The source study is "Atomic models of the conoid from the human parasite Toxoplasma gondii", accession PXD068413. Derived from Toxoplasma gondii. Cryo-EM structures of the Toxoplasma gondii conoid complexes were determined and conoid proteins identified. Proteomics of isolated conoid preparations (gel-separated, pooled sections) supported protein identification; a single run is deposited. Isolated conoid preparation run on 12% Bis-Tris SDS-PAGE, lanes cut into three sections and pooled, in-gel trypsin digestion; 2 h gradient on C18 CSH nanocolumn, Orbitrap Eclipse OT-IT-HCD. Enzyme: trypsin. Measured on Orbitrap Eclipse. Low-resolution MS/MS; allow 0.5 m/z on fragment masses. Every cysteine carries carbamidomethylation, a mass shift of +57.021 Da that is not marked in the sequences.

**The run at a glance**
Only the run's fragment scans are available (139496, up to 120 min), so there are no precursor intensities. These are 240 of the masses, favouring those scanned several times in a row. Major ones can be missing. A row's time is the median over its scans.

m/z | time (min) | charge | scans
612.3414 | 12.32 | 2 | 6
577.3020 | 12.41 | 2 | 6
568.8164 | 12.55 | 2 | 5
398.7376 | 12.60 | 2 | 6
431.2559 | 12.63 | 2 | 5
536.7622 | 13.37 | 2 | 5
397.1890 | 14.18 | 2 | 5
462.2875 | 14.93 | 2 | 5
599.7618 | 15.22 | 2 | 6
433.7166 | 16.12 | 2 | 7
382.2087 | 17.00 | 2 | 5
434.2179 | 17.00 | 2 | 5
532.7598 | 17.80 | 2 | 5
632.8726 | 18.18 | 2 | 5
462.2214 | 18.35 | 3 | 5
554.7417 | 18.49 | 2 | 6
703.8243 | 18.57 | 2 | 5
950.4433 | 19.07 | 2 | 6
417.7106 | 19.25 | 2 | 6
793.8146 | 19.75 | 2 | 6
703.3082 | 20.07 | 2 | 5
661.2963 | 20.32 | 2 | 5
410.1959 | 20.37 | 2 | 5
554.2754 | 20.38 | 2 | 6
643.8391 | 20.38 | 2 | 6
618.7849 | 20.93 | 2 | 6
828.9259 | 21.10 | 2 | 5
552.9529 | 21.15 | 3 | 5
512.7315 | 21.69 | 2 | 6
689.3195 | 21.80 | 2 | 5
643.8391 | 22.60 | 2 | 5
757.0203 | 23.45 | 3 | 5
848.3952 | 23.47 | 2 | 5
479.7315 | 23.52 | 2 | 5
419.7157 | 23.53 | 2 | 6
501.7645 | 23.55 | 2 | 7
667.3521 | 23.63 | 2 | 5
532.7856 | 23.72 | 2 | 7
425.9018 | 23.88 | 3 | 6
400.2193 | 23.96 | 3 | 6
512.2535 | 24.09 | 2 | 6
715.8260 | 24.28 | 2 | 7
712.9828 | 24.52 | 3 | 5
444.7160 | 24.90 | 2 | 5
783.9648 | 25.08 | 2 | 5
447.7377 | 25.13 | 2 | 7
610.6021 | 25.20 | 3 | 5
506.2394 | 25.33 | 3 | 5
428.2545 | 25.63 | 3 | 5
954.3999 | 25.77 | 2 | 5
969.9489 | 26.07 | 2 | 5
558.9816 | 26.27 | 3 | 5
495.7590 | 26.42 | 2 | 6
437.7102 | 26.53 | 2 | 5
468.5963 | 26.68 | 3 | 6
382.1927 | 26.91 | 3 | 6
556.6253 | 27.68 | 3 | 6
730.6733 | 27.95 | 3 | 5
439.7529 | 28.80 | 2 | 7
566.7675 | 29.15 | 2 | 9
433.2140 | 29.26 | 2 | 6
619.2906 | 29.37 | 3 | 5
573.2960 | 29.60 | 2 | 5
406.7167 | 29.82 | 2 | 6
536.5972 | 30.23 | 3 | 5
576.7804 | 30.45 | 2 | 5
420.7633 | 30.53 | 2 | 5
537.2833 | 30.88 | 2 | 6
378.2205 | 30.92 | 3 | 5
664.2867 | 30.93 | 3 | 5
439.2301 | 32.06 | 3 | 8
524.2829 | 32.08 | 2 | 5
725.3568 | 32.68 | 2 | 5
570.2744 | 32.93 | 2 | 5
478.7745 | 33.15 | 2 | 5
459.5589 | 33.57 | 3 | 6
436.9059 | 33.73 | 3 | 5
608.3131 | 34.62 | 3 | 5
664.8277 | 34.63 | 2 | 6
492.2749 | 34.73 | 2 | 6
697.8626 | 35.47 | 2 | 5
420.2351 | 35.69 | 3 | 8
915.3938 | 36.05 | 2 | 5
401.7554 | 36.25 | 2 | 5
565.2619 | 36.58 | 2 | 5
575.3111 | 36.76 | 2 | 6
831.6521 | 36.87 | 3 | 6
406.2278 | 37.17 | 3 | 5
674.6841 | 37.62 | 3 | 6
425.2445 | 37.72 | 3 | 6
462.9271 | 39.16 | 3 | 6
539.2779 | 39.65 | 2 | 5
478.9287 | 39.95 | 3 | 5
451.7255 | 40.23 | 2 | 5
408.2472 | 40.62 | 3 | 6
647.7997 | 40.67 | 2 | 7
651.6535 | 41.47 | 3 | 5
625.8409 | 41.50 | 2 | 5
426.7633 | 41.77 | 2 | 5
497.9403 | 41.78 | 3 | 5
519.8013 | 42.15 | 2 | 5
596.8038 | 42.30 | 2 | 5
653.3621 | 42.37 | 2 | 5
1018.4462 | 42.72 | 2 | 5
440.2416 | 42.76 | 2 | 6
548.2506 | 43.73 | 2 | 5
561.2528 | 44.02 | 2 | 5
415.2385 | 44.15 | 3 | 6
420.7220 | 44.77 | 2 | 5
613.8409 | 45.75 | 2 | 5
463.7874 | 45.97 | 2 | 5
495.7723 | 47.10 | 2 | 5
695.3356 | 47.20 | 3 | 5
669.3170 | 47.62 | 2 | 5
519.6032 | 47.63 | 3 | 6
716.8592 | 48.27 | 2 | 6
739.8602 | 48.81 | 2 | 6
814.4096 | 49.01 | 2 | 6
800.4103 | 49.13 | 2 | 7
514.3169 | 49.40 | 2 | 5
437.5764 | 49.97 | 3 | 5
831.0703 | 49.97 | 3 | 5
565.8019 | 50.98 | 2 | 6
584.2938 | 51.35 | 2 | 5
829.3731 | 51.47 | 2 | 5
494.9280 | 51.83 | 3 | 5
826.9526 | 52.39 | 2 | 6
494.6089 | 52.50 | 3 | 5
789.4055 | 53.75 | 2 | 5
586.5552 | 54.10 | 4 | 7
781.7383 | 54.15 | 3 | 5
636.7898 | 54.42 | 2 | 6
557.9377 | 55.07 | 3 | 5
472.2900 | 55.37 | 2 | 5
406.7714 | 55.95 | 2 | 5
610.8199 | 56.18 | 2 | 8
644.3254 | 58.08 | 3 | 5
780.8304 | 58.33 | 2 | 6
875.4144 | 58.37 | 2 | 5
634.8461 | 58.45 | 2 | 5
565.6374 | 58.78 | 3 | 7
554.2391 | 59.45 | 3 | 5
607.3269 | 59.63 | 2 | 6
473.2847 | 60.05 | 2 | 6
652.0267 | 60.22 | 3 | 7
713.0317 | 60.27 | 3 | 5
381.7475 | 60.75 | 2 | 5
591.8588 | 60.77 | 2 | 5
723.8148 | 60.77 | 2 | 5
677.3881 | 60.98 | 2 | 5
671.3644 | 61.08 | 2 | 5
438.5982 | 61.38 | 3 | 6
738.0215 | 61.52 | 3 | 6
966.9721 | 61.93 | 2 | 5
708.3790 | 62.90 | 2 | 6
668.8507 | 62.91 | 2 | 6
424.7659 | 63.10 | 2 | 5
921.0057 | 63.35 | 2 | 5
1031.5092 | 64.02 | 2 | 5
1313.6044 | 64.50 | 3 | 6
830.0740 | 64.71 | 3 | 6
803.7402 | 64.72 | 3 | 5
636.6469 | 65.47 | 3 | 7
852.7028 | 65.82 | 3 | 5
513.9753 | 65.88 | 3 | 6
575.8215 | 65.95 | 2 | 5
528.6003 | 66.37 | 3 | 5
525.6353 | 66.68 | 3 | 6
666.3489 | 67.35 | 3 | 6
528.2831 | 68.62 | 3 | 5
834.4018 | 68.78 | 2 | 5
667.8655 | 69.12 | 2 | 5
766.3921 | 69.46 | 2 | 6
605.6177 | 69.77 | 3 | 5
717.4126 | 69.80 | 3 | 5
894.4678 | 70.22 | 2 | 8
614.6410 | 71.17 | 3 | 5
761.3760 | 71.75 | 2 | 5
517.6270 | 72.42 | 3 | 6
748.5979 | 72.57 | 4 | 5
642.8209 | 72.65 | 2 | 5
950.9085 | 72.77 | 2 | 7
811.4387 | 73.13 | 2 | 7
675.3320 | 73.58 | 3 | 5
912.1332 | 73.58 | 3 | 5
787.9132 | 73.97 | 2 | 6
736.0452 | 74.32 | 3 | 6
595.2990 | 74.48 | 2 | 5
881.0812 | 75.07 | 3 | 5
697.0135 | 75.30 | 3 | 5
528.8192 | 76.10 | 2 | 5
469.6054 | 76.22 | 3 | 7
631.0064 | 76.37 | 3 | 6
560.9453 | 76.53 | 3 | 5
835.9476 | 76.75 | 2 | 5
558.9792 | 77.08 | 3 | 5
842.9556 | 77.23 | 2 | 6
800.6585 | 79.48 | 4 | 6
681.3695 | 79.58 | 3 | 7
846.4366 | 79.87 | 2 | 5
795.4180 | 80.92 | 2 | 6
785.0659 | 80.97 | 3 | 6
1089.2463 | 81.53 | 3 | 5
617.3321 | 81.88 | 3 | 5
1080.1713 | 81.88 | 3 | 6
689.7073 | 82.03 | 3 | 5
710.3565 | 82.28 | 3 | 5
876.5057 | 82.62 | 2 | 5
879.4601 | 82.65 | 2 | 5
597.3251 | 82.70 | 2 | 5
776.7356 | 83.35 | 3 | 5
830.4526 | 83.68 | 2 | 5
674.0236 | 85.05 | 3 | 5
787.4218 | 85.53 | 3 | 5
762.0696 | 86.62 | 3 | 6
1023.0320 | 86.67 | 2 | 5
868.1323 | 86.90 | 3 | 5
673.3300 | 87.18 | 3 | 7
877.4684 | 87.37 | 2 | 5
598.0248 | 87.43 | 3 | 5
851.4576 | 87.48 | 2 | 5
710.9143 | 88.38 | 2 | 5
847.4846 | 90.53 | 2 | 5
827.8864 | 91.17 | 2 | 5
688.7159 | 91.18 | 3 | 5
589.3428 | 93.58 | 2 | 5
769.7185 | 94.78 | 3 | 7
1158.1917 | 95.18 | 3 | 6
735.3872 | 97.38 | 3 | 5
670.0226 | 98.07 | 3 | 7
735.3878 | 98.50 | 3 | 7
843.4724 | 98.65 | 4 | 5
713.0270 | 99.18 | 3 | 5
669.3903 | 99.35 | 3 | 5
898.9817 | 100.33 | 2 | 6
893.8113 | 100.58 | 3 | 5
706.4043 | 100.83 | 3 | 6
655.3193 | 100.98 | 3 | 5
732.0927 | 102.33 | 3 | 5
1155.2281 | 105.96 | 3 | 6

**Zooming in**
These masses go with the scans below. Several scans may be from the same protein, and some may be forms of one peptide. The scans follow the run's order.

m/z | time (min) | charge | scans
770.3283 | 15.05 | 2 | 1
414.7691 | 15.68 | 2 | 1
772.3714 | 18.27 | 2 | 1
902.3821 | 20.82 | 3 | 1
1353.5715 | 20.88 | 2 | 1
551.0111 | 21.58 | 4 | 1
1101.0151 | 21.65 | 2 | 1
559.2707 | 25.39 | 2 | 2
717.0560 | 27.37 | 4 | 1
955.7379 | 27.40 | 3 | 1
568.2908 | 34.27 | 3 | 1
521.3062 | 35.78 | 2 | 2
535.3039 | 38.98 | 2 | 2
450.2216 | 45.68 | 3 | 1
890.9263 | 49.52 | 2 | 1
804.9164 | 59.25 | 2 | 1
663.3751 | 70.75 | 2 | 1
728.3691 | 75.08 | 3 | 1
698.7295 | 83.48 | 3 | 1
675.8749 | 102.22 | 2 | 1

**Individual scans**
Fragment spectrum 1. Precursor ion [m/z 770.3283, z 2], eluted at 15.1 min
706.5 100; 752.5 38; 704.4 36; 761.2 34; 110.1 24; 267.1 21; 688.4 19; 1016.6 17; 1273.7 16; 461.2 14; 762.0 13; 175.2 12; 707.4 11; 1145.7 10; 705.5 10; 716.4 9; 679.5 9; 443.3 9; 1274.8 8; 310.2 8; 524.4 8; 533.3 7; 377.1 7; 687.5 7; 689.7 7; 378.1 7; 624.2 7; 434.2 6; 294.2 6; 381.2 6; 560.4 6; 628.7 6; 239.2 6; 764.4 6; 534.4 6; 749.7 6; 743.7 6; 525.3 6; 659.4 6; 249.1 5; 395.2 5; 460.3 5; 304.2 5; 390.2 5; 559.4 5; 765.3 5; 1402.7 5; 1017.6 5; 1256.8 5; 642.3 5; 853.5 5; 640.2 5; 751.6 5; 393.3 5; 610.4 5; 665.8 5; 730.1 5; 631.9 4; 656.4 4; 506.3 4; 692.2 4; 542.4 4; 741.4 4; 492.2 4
Peak identities: nothing assigned
Best candidate: unassigned

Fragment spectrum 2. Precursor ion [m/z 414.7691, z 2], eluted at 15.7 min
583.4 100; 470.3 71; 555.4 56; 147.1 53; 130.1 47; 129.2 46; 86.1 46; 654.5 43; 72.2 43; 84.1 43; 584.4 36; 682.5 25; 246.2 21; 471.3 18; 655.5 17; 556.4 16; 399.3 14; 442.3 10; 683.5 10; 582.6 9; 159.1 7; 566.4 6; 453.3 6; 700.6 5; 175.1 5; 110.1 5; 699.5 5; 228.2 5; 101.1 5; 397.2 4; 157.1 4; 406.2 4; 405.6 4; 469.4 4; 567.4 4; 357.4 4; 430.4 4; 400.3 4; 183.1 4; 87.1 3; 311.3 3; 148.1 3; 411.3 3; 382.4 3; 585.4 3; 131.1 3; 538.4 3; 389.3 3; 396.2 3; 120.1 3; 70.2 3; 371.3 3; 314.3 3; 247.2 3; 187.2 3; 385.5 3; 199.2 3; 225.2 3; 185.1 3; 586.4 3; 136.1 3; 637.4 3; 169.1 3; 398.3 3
Peak identities: immonium V = 72.2, immonium L/I = 86.1, a1+ or y1-H2O+ = 129.2, y1+ = 147.1, y2-H2O+ = 228.2, y2+ = 246.2, a3+ = 371.3, b3+ = 399.3, b3+ iso1 = 400.3, y4+ = 430.4, a4+ = 442.3, b4-NH3+ = 453.3, b4+ = 470.3, b4+ iso1 = 471.3, b5-NH3+ = 566.4, b5+ = 583.4, b5+ iso1 = 584.4, b6+ = 682.5, b6+ iso1 = 683.5
Best candidate: RIEAIVK
P(correct): 0.60
Other candidates: none

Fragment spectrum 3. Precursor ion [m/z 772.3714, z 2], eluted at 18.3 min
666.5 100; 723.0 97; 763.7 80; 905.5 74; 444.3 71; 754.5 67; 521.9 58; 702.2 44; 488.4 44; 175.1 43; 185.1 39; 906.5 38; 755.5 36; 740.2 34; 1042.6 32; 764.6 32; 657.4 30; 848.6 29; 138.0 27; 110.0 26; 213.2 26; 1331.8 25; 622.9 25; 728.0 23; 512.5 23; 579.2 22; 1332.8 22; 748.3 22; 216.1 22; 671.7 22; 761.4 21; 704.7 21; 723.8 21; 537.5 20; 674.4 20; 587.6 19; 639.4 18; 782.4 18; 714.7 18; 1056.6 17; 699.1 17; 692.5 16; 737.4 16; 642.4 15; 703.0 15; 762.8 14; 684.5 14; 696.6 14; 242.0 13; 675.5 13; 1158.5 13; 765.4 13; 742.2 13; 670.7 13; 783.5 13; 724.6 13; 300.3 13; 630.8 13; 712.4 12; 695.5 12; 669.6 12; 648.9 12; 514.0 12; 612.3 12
Peak identities: immonium H = 110.0, y1+ = 175.1, a2+ = 185.1, b2+ = 213.2, b3+ = 300.3, y4+ = 488.4, y10++ = 521.9, y12++ = 622.9, b6+ = 639.4, y6-NH3+ or y13-H2O++ = 657.4, y13++ = 666.5, y6+ = 674.4, b7+ = 696.6, y14++ = 723.0, y7+ = 761.4, precursor-H2O++ = 763.7, y8+ = 848.6, y9+ = 905.5, y9+ iso1 = 906.5, y10+ = 1042.6, b11+ = 1056.6, y13+ = 1331.8, y13+ iso1 = 1332.8
Best candidate: VLSSDHGSSADLAER
P(correct): 0.99
Other candidates: none
Source protein: Uncharacterized protein (TGME49_209020, S8GKK4)

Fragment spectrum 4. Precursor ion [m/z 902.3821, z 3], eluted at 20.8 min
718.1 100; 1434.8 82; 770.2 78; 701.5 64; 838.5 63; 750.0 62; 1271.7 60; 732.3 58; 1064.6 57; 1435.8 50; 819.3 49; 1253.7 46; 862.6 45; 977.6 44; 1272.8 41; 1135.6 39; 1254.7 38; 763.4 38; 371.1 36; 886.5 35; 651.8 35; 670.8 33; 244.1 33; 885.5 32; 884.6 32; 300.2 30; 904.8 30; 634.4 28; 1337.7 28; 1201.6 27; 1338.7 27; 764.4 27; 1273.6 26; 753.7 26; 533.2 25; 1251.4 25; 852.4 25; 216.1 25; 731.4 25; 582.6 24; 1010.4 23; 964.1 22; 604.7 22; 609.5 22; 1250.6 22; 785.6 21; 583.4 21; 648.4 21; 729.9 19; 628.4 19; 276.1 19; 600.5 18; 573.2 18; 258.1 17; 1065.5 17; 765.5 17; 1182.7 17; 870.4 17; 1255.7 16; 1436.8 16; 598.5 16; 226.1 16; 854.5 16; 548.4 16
Peak identities: a2+ = 216.1, b2+ = 244.1, y4+ or y9++ = 533.2, y5+ = 634.4, y13++ = 718.1, y21+++ = 731.4, y14++ = 753.7, y6+ = 763.4, b8+ = 852.4, y7+ = 862.6, y8+ = 977.6, y9+ = 1064.6, y9+ iso1 = 1065.5, y10+ = 1135.6, y11+ = 1250.6, b13-H2O+ = 1253.7, b13-H2O+ iso1 = 1254.7, b13+ = 1271.7, b13+ iso1 = 1272.8, y12+ = 1337.7, y12+ iso1 = 1338.7, y13+ = 1434.8, y13+ iso1 = 1435.8
Best candidate: NESSPEHASSSSAPSDASDVETQEEK
P(correct): 0.99
Other candidates: none
Source protein: Uncharacterized protein (TGME49_209020, S8GKK4)

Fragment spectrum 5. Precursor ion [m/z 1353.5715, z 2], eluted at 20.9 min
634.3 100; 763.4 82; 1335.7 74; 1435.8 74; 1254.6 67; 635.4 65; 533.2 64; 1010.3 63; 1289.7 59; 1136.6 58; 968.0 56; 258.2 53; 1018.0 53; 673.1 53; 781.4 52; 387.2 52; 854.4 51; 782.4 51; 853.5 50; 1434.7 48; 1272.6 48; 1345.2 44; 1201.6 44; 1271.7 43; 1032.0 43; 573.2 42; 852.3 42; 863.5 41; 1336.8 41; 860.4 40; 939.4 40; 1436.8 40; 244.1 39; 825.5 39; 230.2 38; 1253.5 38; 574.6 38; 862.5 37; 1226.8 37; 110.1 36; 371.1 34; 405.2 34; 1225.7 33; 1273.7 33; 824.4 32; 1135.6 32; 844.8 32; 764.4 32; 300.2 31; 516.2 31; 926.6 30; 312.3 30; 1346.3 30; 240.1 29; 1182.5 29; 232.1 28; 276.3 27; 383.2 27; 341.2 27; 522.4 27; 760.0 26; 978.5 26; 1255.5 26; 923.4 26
Peak identities: immonium H = 110.1, b2+ = 244.1, y2+ = 276.3, y3+ = 405.2, y4+ = 533.2, y5+ = 634.3, y6+ = 763.4, y6+ iso1 = 764.4, b7+ = 781.4, b8+ = 852.3, y7+ = 862.5, b9+ = 939.4, y10+ = 1135.6, b12-H2O+ = 1182.5, b13+ = 1271.7, y13+ = 1434.7
Best candidate: NESSPEHASSSSAPSDASDVETQEEK with an M+1 precursor
P(correct): 0.90
Other candidates: none
Source protein: Uncharacterized protein (TGME49_209020, S8GKK4)

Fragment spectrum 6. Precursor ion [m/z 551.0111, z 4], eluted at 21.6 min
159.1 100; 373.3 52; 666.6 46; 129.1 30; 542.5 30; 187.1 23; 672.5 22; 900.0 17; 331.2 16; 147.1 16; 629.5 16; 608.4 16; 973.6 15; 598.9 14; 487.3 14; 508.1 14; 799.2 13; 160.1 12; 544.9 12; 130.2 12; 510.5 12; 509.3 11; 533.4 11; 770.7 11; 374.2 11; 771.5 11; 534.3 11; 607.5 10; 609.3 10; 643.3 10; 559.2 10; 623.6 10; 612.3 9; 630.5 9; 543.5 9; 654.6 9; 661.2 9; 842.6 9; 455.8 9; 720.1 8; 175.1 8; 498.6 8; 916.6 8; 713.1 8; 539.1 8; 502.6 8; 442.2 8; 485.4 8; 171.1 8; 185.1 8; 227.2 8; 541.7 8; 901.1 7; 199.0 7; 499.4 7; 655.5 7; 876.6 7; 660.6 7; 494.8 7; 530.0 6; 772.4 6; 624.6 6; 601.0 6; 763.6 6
Peak identities: y1-H2O+ = 129.1, y1+ = 147.1, a2+ = 159.1, b2+ = 187.1, y3+ = 373.3, y3+ iso1 = 374.2, y5+ = 559.2, b12++ = 643.3, y18-H2O+++ = 666.6, y6+ or y18+++ = 672.5, y13++ = 770.7, y14++ or b8+ = 799.2, y15++ = 842.6, y16++ = 900.0, y8+ = 916.6
Best candidate: SVESDSGHQTEKDELSVPEK
P(correct): 0.99
Other candidates: none
Source protein: Uncharacterized protein (TGME49_209020, S8GKK4)

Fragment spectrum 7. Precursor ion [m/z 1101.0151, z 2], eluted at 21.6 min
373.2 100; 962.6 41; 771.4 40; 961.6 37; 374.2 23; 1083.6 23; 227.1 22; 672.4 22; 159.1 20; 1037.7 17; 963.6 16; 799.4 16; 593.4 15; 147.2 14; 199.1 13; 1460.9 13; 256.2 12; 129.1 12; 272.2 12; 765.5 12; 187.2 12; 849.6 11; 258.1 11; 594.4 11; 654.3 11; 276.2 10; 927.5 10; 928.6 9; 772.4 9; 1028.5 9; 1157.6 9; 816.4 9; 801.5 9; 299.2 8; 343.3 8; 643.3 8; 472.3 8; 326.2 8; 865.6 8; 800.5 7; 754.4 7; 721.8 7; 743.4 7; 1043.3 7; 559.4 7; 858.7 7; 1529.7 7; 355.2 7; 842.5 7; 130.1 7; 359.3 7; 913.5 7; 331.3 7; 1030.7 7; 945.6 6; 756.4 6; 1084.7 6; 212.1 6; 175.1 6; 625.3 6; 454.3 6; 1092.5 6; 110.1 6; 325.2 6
The same neutral mass as scan 6, at another charge and at about the same time. The peaks in common include that scan's b2+, b12++, y1+, y3+, y5+ and y15++.
Peak identities: immonium H = 110.1, y1-H2O+ = 129.1, y1+ = 147.2, a2+ = 159.1, b2+ = 187.2, y2-H2O+ = 258.1, y2+ = 276.2, b3-NH3+ = 299.2, y3-H2O+ = 355.2, y3+ = 373.2, y3+ iso1 = 374.2, y4-H2O+ = 454.3, y4+ = 472.3, y5+ = 559.4, b12++ = 643.3, y6-H2O+ = 654.3, y6+ = 672.4, b14++ = 765.5, a8+ = 771.4, b8+ = 799.4, b8+ iso1 = 800.5, y7+ = 801.5, y15++ = 842.5, b16++ = 865.6, b9+ = 927.5, b10+ = 1028.5, b11+ = 1157.6, b14+ = 1529.7
Best candidate: SVESDSGHQTEKDELSVPEK
P(correct): 0.99
Other candidates: none
Source protein: Uncharacterized protein (TGME49_209020, S8GKK4)

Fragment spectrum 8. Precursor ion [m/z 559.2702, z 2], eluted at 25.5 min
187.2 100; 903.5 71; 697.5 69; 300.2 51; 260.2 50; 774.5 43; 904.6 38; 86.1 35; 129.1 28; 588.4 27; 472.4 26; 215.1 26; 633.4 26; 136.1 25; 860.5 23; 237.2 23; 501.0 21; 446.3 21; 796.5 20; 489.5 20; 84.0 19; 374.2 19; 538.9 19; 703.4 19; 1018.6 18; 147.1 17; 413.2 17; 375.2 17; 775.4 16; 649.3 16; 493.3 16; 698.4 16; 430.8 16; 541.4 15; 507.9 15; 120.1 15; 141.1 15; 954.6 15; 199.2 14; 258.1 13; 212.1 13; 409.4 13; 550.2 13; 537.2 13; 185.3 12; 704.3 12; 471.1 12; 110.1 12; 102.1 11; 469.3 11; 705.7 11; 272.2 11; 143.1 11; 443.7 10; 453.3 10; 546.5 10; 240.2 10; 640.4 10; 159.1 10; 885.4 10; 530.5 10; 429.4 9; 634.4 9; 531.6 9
Peak identities: immonium F = 120.1, a2+ or y1-H2O+ = 129.1, immonium Y = 136.1, y1+ = 147.1, b3-H2O+ = 240.2, b3+ = 258.1, y7++ = 430.8, y4+ = 493.3, y5+ = 640.4, y6+ = 697.5, y6+ iso1 = 698.4, y7+ = 860.5, y9+ = 1018.6
Best candidate: VGTYGFQM[Oxidation]AK
P(correct): 0.70
Other candidates: none
Source protein: AP2 domain transcription factor AP2IV-1 (AP2IV1, S8GSN6), if the peptide is right

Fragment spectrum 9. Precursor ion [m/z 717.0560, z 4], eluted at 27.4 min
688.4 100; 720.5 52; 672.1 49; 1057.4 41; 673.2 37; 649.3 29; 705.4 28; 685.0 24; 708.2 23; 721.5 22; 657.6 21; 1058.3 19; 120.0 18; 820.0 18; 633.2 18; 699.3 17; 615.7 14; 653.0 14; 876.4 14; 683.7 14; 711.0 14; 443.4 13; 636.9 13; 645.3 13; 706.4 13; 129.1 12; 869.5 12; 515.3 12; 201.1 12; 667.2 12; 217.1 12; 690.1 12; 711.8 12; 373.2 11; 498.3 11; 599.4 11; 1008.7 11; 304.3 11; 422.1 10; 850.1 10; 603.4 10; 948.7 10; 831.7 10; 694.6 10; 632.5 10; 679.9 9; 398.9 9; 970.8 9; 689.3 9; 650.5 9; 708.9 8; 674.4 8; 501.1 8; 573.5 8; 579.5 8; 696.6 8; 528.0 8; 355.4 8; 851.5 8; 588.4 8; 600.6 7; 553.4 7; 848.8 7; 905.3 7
Peak identities: immonium F = 120.0, b2-H2O+ = 217.1, y4+ = 498.3, b11++ = 553.4, y5+ = 599.4, y12++ = 672.1, y13++ = 720.5, y24+++ = 848.8, y19++ = 1008.7, y20++ = 1057.4
Best candidate: FSSPSSCPPASPHSPPGETDDETEGHR
P(correct): 0.90
Other candidates: none
Source protein: Uncharacterized protein (TGME49_209020, S8GKK4)

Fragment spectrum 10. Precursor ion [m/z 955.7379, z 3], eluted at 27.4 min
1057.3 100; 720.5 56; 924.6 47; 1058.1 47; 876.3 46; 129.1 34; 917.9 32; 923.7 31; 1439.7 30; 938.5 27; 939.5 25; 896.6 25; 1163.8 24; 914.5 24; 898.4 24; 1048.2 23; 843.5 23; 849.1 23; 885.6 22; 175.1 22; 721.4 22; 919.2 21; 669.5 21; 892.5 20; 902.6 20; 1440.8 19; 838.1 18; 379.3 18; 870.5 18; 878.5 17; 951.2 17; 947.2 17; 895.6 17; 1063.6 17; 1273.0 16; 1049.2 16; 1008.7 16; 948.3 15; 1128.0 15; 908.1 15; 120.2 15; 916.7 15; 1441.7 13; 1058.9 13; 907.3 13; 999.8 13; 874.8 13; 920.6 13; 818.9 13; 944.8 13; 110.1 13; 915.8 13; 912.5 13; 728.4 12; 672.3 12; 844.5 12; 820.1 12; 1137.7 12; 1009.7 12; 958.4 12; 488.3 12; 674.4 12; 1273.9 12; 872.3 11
Same neutral mass as scan 9, at another charge and at about the same time. The peaks in common include scan 9's y13++, y19++, y20++ and y24+++.
Peak identities: immonium H = 110.1, immonium F = 120.2, y1+ = 175.1, b5-H2O+ = 488.3, y13++ = 720.5, y6+ = 728.4, y7+ = 843.5, y7+ iso1 = 844.5, y24+++ = 849.1, y17++ = 924.6, y8+ = 958.4, y19++ = 1008.7, y20-H2O++ = 1048.2, y20++ = 1057.3, y13+ = 1439.7, y13+ iso1 = 1440.8
Best candidate: FSSPSSCPPASPHSPPGETDDETEGHR
P(correct): 0.90
Other candidates: none
Source protein: Uncharacterized protein (TGME49_209020, S8GKK4)

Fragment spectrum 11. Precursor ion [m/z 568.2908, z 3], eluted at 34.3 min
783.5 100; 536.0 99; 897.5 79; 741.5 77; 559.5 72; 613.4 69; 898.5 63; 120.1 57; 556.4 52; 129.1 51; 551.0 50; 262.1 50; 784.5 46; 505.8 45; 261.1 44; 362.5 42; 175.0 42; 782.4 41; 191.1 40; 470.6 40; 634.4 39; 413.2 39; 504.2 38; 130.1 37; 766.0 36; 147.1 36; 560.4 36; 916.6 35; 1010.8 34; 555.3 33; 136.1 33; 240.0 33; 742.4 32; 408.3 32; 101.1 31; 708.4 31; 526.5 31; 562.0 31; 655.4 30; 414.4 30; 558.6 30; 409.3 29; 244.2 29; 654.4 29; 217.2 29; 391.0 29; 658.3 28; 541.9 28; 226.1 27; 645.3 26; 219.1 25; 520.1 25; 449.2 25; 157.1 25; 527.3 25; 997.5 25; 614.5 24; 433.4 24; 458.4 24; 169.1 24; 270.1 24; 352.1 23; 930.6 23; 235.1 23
Peak identities: a1+ = 120.1, y1-H2O+ = 157.1, y1+ = 175.0, b2+ = 262.1, y3+ = 413.2, y8++ = 449.2, y9++ = 505.8, y10++ = 555.3, y5+ = 613.4, y5+ iso1 = 614.5, y12++ = 634.4, y6+ = 741.5, y6+ iso1 = 742.4, y8+ = 897.5
Best candidate: M[Oxidation]NSSASVLGVQSIHTR
P(correct): 0.99
Other candidates: none
Source protein: Uncharacterized protein (TGME49_209020, S8GKK4)

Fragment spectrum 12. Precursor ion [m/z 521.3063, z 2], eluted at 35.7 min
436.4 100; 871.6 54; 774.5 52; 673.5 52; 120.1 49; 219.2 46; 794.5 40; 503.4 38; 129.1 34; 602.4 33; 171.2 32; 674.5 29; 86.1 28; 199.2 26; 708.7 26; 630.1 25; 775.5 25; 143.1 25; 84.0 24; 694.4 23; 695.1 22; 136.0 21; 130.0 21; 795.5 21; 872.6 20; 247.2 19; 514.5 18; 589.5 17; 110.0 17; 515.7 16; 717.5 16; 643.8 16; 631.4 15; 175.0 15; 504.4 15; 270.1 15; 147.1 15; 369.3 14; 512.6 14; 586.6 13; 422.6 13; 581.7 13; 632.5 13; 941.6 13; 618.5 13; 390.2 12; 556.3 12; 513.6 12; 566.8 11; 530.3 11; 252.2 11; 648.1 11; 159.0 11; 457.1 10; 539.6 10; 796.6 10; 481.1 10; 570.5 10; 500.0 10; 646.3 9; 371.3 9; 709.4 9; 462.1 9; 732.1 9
Peak identities: immonium L/I = 86.1, a2+ = 143.1, b2+ = 171.2, y1+ = 175.0, y5++ = 252.2, b4+ = 369.3, y4+ = 390.2, y9++ = 436.4, y5+ = 503.4, y5+ iso1 = 504.4, precursor-H2O++ = 512.6, y6+ = 602.4, y7+ = 673.5, y7+ iso1 = 674.5, y8+ = 774.5, y8+ iso1 = 775.5, y9+ = 871.6, y9+ iso1 = 872.6
Best candidate: AVPTAVLSGAR
P(correct): 0.99
Other candidates: none
Source protein: non-specific serine/threonine protein kinase (ROP33, S8GP43)

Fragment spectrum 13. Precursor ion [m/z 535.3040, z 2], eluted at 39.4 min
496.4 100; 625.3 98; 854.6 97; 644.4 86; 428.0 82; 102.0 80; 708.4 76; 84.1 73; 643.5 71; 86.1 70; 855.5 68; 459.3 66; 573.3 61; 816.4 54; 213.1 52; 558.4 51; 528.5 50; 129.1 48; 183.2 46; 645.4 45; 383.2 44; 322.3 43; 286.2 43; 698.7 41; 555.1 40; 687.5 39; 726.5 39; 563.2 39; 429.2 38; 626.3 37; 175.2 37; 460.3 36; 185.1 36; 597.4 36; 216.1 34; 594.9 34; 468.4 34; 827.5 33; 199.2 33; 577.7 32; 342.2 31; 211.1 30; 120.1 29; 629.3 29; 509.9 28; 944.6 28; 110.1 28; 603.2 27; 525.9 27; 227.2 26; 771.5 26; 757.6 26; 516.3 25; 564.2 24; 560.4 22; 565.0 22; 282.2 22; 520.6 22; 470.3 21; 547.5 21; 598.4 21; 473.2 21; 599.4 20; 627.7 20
Peak identities: immonium L/I = 86.1, y1+ = 175.2, b2+ = 216.1, y8++ = 428.0, y5+ = 573.3, y6+ = 644.4, y6+ iso1 = 645.4, y7+ = 757.6, y8+ = 854.6, y8+ iso1 = 855.5
Best candidate: TNPLALSTPR
P(correct): 0.99
Other candidates: none
Source protein: Uncharacterized protein (TGME49_209020, S8GKK4)

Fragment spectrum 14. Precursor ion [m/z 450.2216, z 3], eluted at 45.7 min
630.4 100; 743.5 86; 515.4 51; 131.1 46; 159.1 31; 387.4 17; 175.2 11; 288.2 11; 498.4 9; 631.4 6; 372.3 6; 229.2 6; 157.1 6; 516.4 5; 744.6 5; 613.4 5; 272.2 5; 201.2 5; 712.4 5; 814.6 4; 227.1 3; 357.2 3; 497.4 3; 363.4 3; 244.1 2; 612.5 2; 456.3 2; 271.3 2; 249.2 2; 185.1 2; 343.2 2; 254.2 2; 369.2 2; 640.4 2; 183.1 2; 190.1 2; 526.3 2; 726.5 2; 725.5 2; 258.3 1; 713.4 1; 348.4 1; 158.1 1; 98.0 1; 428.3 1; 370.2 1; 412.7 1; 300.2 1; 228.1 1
Peak identities: y1-H2O+ = 157.1, y1+ = 175.2, b2-NH3+ = 227.1, b2+ = 244.1, y2-NH3+ = 271.3, y2+ = 288.2, b3+ = 372.3, y3+ = 387.4, y5-H2O+ = 613.4
Best candidate: RSQNCAEDVIR with an M+1 precursor
P(correct): 0.80
Other candidates: SPSPSSTVSAWSR (0.15)
Another sequence also explains some of the peaks.

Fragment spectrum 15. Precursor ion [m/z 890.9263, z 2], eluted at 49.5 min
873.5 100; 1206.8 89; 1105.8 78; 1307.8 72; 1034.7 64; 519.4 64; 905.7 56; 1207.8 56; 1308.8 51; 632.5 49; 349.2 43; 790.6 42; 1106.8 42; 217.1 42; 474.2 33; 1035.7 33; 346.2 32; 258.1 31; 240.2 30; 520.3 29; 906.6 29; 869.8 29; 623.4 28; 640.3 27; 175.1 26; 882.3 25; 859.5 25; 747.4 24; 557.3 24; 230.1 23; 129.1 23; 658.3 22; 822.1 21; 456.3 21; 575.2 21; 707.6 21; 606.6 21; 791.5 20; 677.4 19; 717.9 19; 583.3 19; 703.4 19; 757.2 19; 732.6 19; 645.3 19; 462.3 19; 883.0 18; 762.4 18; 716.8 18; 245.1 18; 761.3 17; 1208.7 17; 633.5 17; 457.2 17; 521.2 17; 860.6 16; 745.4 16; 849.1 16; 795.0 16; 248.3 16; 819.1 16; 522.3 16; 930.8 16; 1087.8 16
Peak identities: y1-H2O+ = 129.1, b2+ = 217.1, y2+ = 248.3, b3+ = 346.2, y3+ = 349.2, b4-H2O+ = 456.3, y4+ = 462.3, b4+ = 474.2, y5+ = 519.4, y5+ iso1 = 520.3, b5-H2O+ = 557.3, b5+ = 575.2, y6+ = 632.5, y6+ iso1 = 633.5, b6-H2O+ = 658.3, y7+ = 703.4, b7+ = 747.4, y8+ = 790.6, y8+ iso1 = 791.5, b8-NH3+ = 859.5, b8-NH3+ iso1 = 860.6, precursor-H2O++ = 882.3, y9+ = 905.7, y9+ iso1 = 906.6, y10+ = 1034.7, y10+ iso1 = 1035.7, y11+ = 1105.8, y11+ iso1 = 1106.8, y12+ = 1206.8, y12+ iso1 = 1207.8, y13+ = 1307.8, y13+ iso1 = 1308.8
Best candidate: TDEQTTAEDSALGLTTK
P(correct): 0.99
Other candidates: none
Source protein: Uncharacterized protein (TGME49_248360, A0A125YLY2)

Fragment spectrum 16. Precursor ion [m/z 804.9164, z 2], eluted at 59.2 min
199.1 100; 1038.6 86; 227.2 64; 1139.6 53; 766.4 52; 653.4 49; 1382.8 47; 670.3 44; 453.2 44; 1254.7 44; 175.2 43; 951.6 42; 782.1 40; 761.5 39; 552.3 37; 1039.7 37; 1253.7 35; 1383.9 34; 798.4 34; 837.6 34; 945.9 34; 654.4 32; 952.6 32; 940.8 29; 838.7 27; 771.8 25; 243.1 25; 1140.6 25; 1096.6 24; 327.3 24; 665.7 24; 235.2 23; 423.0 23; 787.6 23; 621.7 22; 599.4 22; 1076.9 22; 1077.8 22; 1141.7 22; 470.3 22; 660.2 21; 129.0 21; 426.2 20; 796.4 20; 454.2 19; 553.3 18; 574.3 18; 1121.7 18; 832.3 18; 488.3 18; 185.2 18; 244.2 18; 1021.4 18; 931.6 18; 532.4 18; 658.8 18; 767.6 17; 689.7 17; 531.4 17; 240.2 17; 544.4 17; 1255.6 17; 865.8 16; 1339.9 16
Peak identities: y1+ = 175.2, a2+ = 199.1, b2+ = 227.2, y3+ = 453.2, y3+ iso1 = 454.2, b4+ = 470.3, y4+ = 552.3, y5+ = 653.4, y6+ = 766.4, y7+ = 837.6, y8+ = 951.6, y8+ iso1 = 952.6, y9+ = 1038.6, y9+ iso1 = 1039.7, y10+ = 1139.6, y10+ iso1 = 1140.6, y11+ = 1253.7, y12+ = 1382.8, y12+ iso1 = 1383.9
Best candidate: LLENTSNALTVYDR
P(correct): 0.99
Other candidates: none
Source protein: Uncharacterized protein (TGME49_209020, S8GKK4)

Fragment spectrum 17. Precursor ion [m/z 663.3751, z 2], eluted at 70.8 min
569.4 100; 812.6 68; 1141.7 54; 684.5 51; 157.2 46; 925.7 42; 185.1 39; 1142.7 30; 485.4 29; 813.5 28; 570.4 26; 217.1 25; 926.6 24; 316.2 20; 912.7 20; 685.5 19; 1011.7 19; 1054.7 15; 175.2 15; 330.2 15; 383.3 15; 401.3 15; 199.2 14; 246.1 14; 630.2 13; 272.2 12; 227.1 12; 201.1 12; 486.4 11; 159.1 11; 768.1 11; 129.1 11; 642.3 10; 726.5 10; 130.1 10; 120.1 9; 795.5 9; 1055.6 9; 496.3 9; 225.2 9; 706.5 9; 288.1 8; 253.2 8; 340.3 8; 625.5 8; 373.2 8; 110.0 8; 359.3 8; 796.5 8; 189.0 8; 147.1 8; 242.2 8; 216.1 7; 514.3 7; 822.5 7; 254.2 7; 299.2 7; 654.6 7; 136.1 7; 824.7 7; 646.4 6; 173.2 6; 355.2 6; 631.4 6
Peak identities: a2+ = 157.2, y1+ = 175.2, b2+ = 185.1, y2+ = 246.1, b3+ = 272.2, y3+ = 359.3, a4+ = 373.2, b4-H2O+ = 383.3, b4+ = 401.3, b5-H2O+ = 496.3, b5+ = 514.3, y5+ = 569.4, y5+ iso1 = 570.4, b6+ = 642.3, precursor-H2O++ = 654.6, y6+ = 684.5, y6+ iso1 = 685.5, y7-NH3+ = 795.5, y7+ = 812.6, y7+ iso1 = 813.5, y8+ = 925.7, y8+ iso1 = 926.6, y9+ = 1054.7, y9+ iso1 = 1055.6, y10+ = 1141.7, y10+ iso1 = 1142.7
Best candidate: ALSELQDPLLAR
P(correct): 0.99
Other candidates: none
Source protein: Uncharacterized protein (TGME49_209020, S8GKK4)

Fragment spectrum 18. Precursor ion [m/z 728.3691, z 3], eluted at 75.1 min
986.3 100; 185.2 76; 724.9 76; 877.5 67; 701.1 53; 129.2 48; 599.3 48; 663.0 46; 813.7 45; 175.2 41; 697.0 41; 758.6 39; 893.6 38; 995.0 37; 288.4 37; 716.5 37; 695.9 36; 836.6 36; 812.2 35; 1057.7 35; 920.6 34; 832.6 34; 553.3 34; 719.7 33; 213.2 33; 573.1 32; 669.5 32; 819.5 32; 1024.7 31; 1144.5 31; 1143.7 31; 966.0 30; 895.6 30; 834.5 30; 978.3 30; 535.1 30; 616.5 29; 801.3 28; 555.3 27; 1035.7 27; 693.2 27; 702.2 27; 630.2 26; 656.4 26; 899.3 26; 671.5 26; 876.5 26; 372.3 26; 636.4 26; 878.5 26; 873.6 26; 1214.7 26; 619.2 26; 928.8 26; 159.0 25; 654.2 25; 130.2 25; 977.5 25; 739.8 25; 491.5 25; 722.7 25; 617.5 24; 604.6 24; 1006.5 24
Peak identities: immonium W = 159.0, y1+ = 175.2, a2+ = 185.2, b2+ = 213.2, y2+ = 288.4, b12++ = 654.2, y5+ or b13-H2O++ = 693.2, y11++ = 701.1, precursor-H2O+++ = 722.7, y13++ = 801.3, b15++ = 819.5, y14++ = 836.6, y7+ = 877.5, y7+ iso1 = 878.5, y15++ = 893.6, y17++ = 986.3, y8+ = 1006.5, y18++ = 1035.7, y9+ = 1143.7, y10+ = 1214.7
Best candidate: LVNANASLWAHEPSFEELR
P(correct): 0.99
Other candidates: none
Source protein: Uncharacterized protein (TGME49_209020, S8GKK4)

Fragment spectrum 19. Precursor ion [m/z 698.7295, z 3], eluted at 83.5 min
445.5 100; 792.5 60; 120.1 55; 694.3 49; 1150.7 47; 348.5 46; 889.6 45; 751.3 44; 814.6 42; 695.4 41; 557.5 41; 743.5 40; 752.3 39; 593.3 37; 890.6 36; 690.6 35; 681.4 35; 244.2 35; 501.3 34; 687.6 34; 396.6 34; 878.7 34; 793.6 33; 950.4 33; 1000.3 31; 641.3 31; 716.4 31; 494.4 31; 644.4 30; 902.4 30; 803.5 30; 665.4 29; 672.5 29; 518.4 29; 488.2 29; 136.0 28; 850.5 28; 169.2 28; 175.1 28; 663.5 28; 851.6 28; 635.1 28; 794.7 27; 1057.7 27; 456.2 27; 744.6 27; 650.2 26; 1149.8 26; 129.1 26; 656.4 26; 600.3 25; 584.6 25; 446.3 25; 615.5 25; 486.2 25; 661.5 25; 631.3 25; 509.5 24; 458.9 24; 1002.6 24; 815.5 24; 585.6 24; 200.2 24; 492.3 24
Peak identities: y1+ = 175.1, a2+ = 200.2, y7++ = 348.5, y9++ = 445.5, b5-NH3+ = 492.3, y5+ = 501.3, y14++ = 687.6, y8+ = 792.5, y9+ = 889.6, b9+ = 950.4, y11+ = 1057.7
Best candidate: NLPLALVDNSPAPPPPALAAR
P(correct): 0.90
Other candidates: none
Source protein: Man1/Src1-like C-terminal domain-containing protein (TGME49_269020, S8GIK5)

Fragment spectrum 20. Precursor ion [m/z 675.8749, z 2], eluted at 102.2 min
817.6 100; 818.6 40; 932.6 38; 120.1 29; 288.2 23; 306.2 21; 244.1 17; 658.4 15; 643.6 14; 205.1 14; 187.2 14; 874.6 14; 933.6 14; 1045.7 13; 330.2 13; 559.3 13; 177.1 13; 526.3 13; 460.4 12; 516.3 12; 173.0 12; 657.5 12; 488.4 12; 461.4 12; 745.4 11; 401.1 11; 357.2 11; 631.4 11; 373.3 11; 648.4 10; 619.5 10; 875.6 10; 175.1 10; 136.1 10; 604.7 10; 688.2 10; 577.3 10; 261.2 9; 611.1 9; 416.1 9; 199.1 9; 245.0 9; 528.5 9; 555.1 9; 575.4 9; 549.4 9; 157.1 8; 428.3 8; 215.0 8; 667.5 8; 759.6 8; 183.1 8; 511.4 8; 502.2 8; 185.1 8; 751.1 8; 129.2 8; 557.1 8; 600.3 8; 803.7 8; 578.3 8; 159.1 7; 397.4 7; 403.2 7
Peak identities: immonium F = 120.1, y1-H2O+ = 157.1, y1+ = 175.1, a2+ = 177.1, b2-H2O+ = 187.2, b2+ = 205.1, b3-H2O+ or y2+ = 288.2, b3+ = 306.2, b5-H2O+ = 516.3, y5+ = 619.5, b6+ = 631.4, y7+ = 817.6, y7+ iso1 = 818.6, y8+ = 932.6, y8+ iso1 = 933.6, y9+ = 1045.7
Best candidate: GFTLDPTAFLLR
P(correct): 0.99
Other candidates: none
Source protein: Uncharacterized protein (TGRH88_077480, A0A7J6K5Y6)

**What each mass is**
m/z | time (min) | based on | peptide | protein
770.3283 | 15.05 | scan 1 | unknown | -
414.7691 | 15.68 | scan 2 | RIEAIVK (uncertain) | -
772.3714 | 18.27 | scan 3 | VLSSDHGSSADLAER | Uncharacterized protein (S8GKK4)
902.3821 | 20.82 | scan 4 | NESSPEHASSSSAPSDASDVETQEEK | Uncharacterized protein (S8GKK4)
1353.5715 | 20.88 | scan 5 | NESSPEHASSSSAPSDASDVETQEEK with an M+1 precursor | Uncharacterized protein (S8GKK4)
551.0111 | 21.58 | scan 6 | SVESDSGHQTEKDELSVPEK | Uncharacterized protein (S8GKK4)
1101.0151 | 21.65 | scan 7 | SVESDSGHQTEKDELSVPEK | Uncharacterized protein (S8GKK4)
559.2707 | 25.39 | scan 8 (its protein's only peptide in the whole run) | VGTYGFQM[Oxidation]AK (uncertain) | AP2IV1, if the peptide is right (rests on one peptide)
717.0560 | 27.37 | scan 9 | FSSPSSCPPASPHSPPGETDDETEGHR | Uncharacterized protein (S8GKK4)
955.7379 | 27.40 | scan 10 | FSSPSSCPPASPHSPPGETDDETEGHR | Uncharacterized protein (S8GKK4)
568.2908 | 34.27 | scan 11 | M[Oxidation]NSSASVLGVQSIHTR | Uncharacterized protein (S8GKK4)
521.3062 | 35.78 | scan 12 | AVPTAVLSGAR | ROP33
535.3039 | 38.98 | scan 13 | TNPLALSTPR | Uncharacterized protein (S8GKK4)
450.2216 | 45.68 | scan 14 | RSQNCAEDVIR with an M+1 precursor (uncertain) | -
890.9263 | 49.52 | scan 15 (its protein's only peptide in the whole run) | TDEQTTAEDSALGLTTK | Uncharacterized protein (A0A125YLY2) (rests on one peptide)
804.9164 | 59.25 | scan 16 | LLENTSNALTVYDR | Uncharacterized protein (S8GKK4)
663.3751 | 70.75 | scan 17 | ALSELQDPLLAR | Uncharacterized protein (S8GKK4)
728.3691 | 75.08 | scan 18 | LVNANASLWAHEPSFEELR | Uncharacterized protein (S8GKK4)
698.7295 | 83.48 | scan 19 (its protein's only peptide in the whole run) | NLPLALVDNSPAPPPPALAAR | Man1/Src1-like C-terminal domain-containing protein (S8GIK5) (rests on one peptide)
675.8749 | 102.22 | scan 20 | GFTLDPTAFLLR | Uncharacterized protein (A0A7J6K5Y6)

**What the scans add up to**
- Scans 3, 4, 5, 6, 7, 9, 10, 11, 13, 16, 17 and 18: 9 peptides of Uncharacterized protein (TGME49_209020, S8GKK4). These scans cover residues 242-251, 292-307, 421-432, 464-490, 562-580, 587-600, 609-643 and 648-673 of its 934 residues.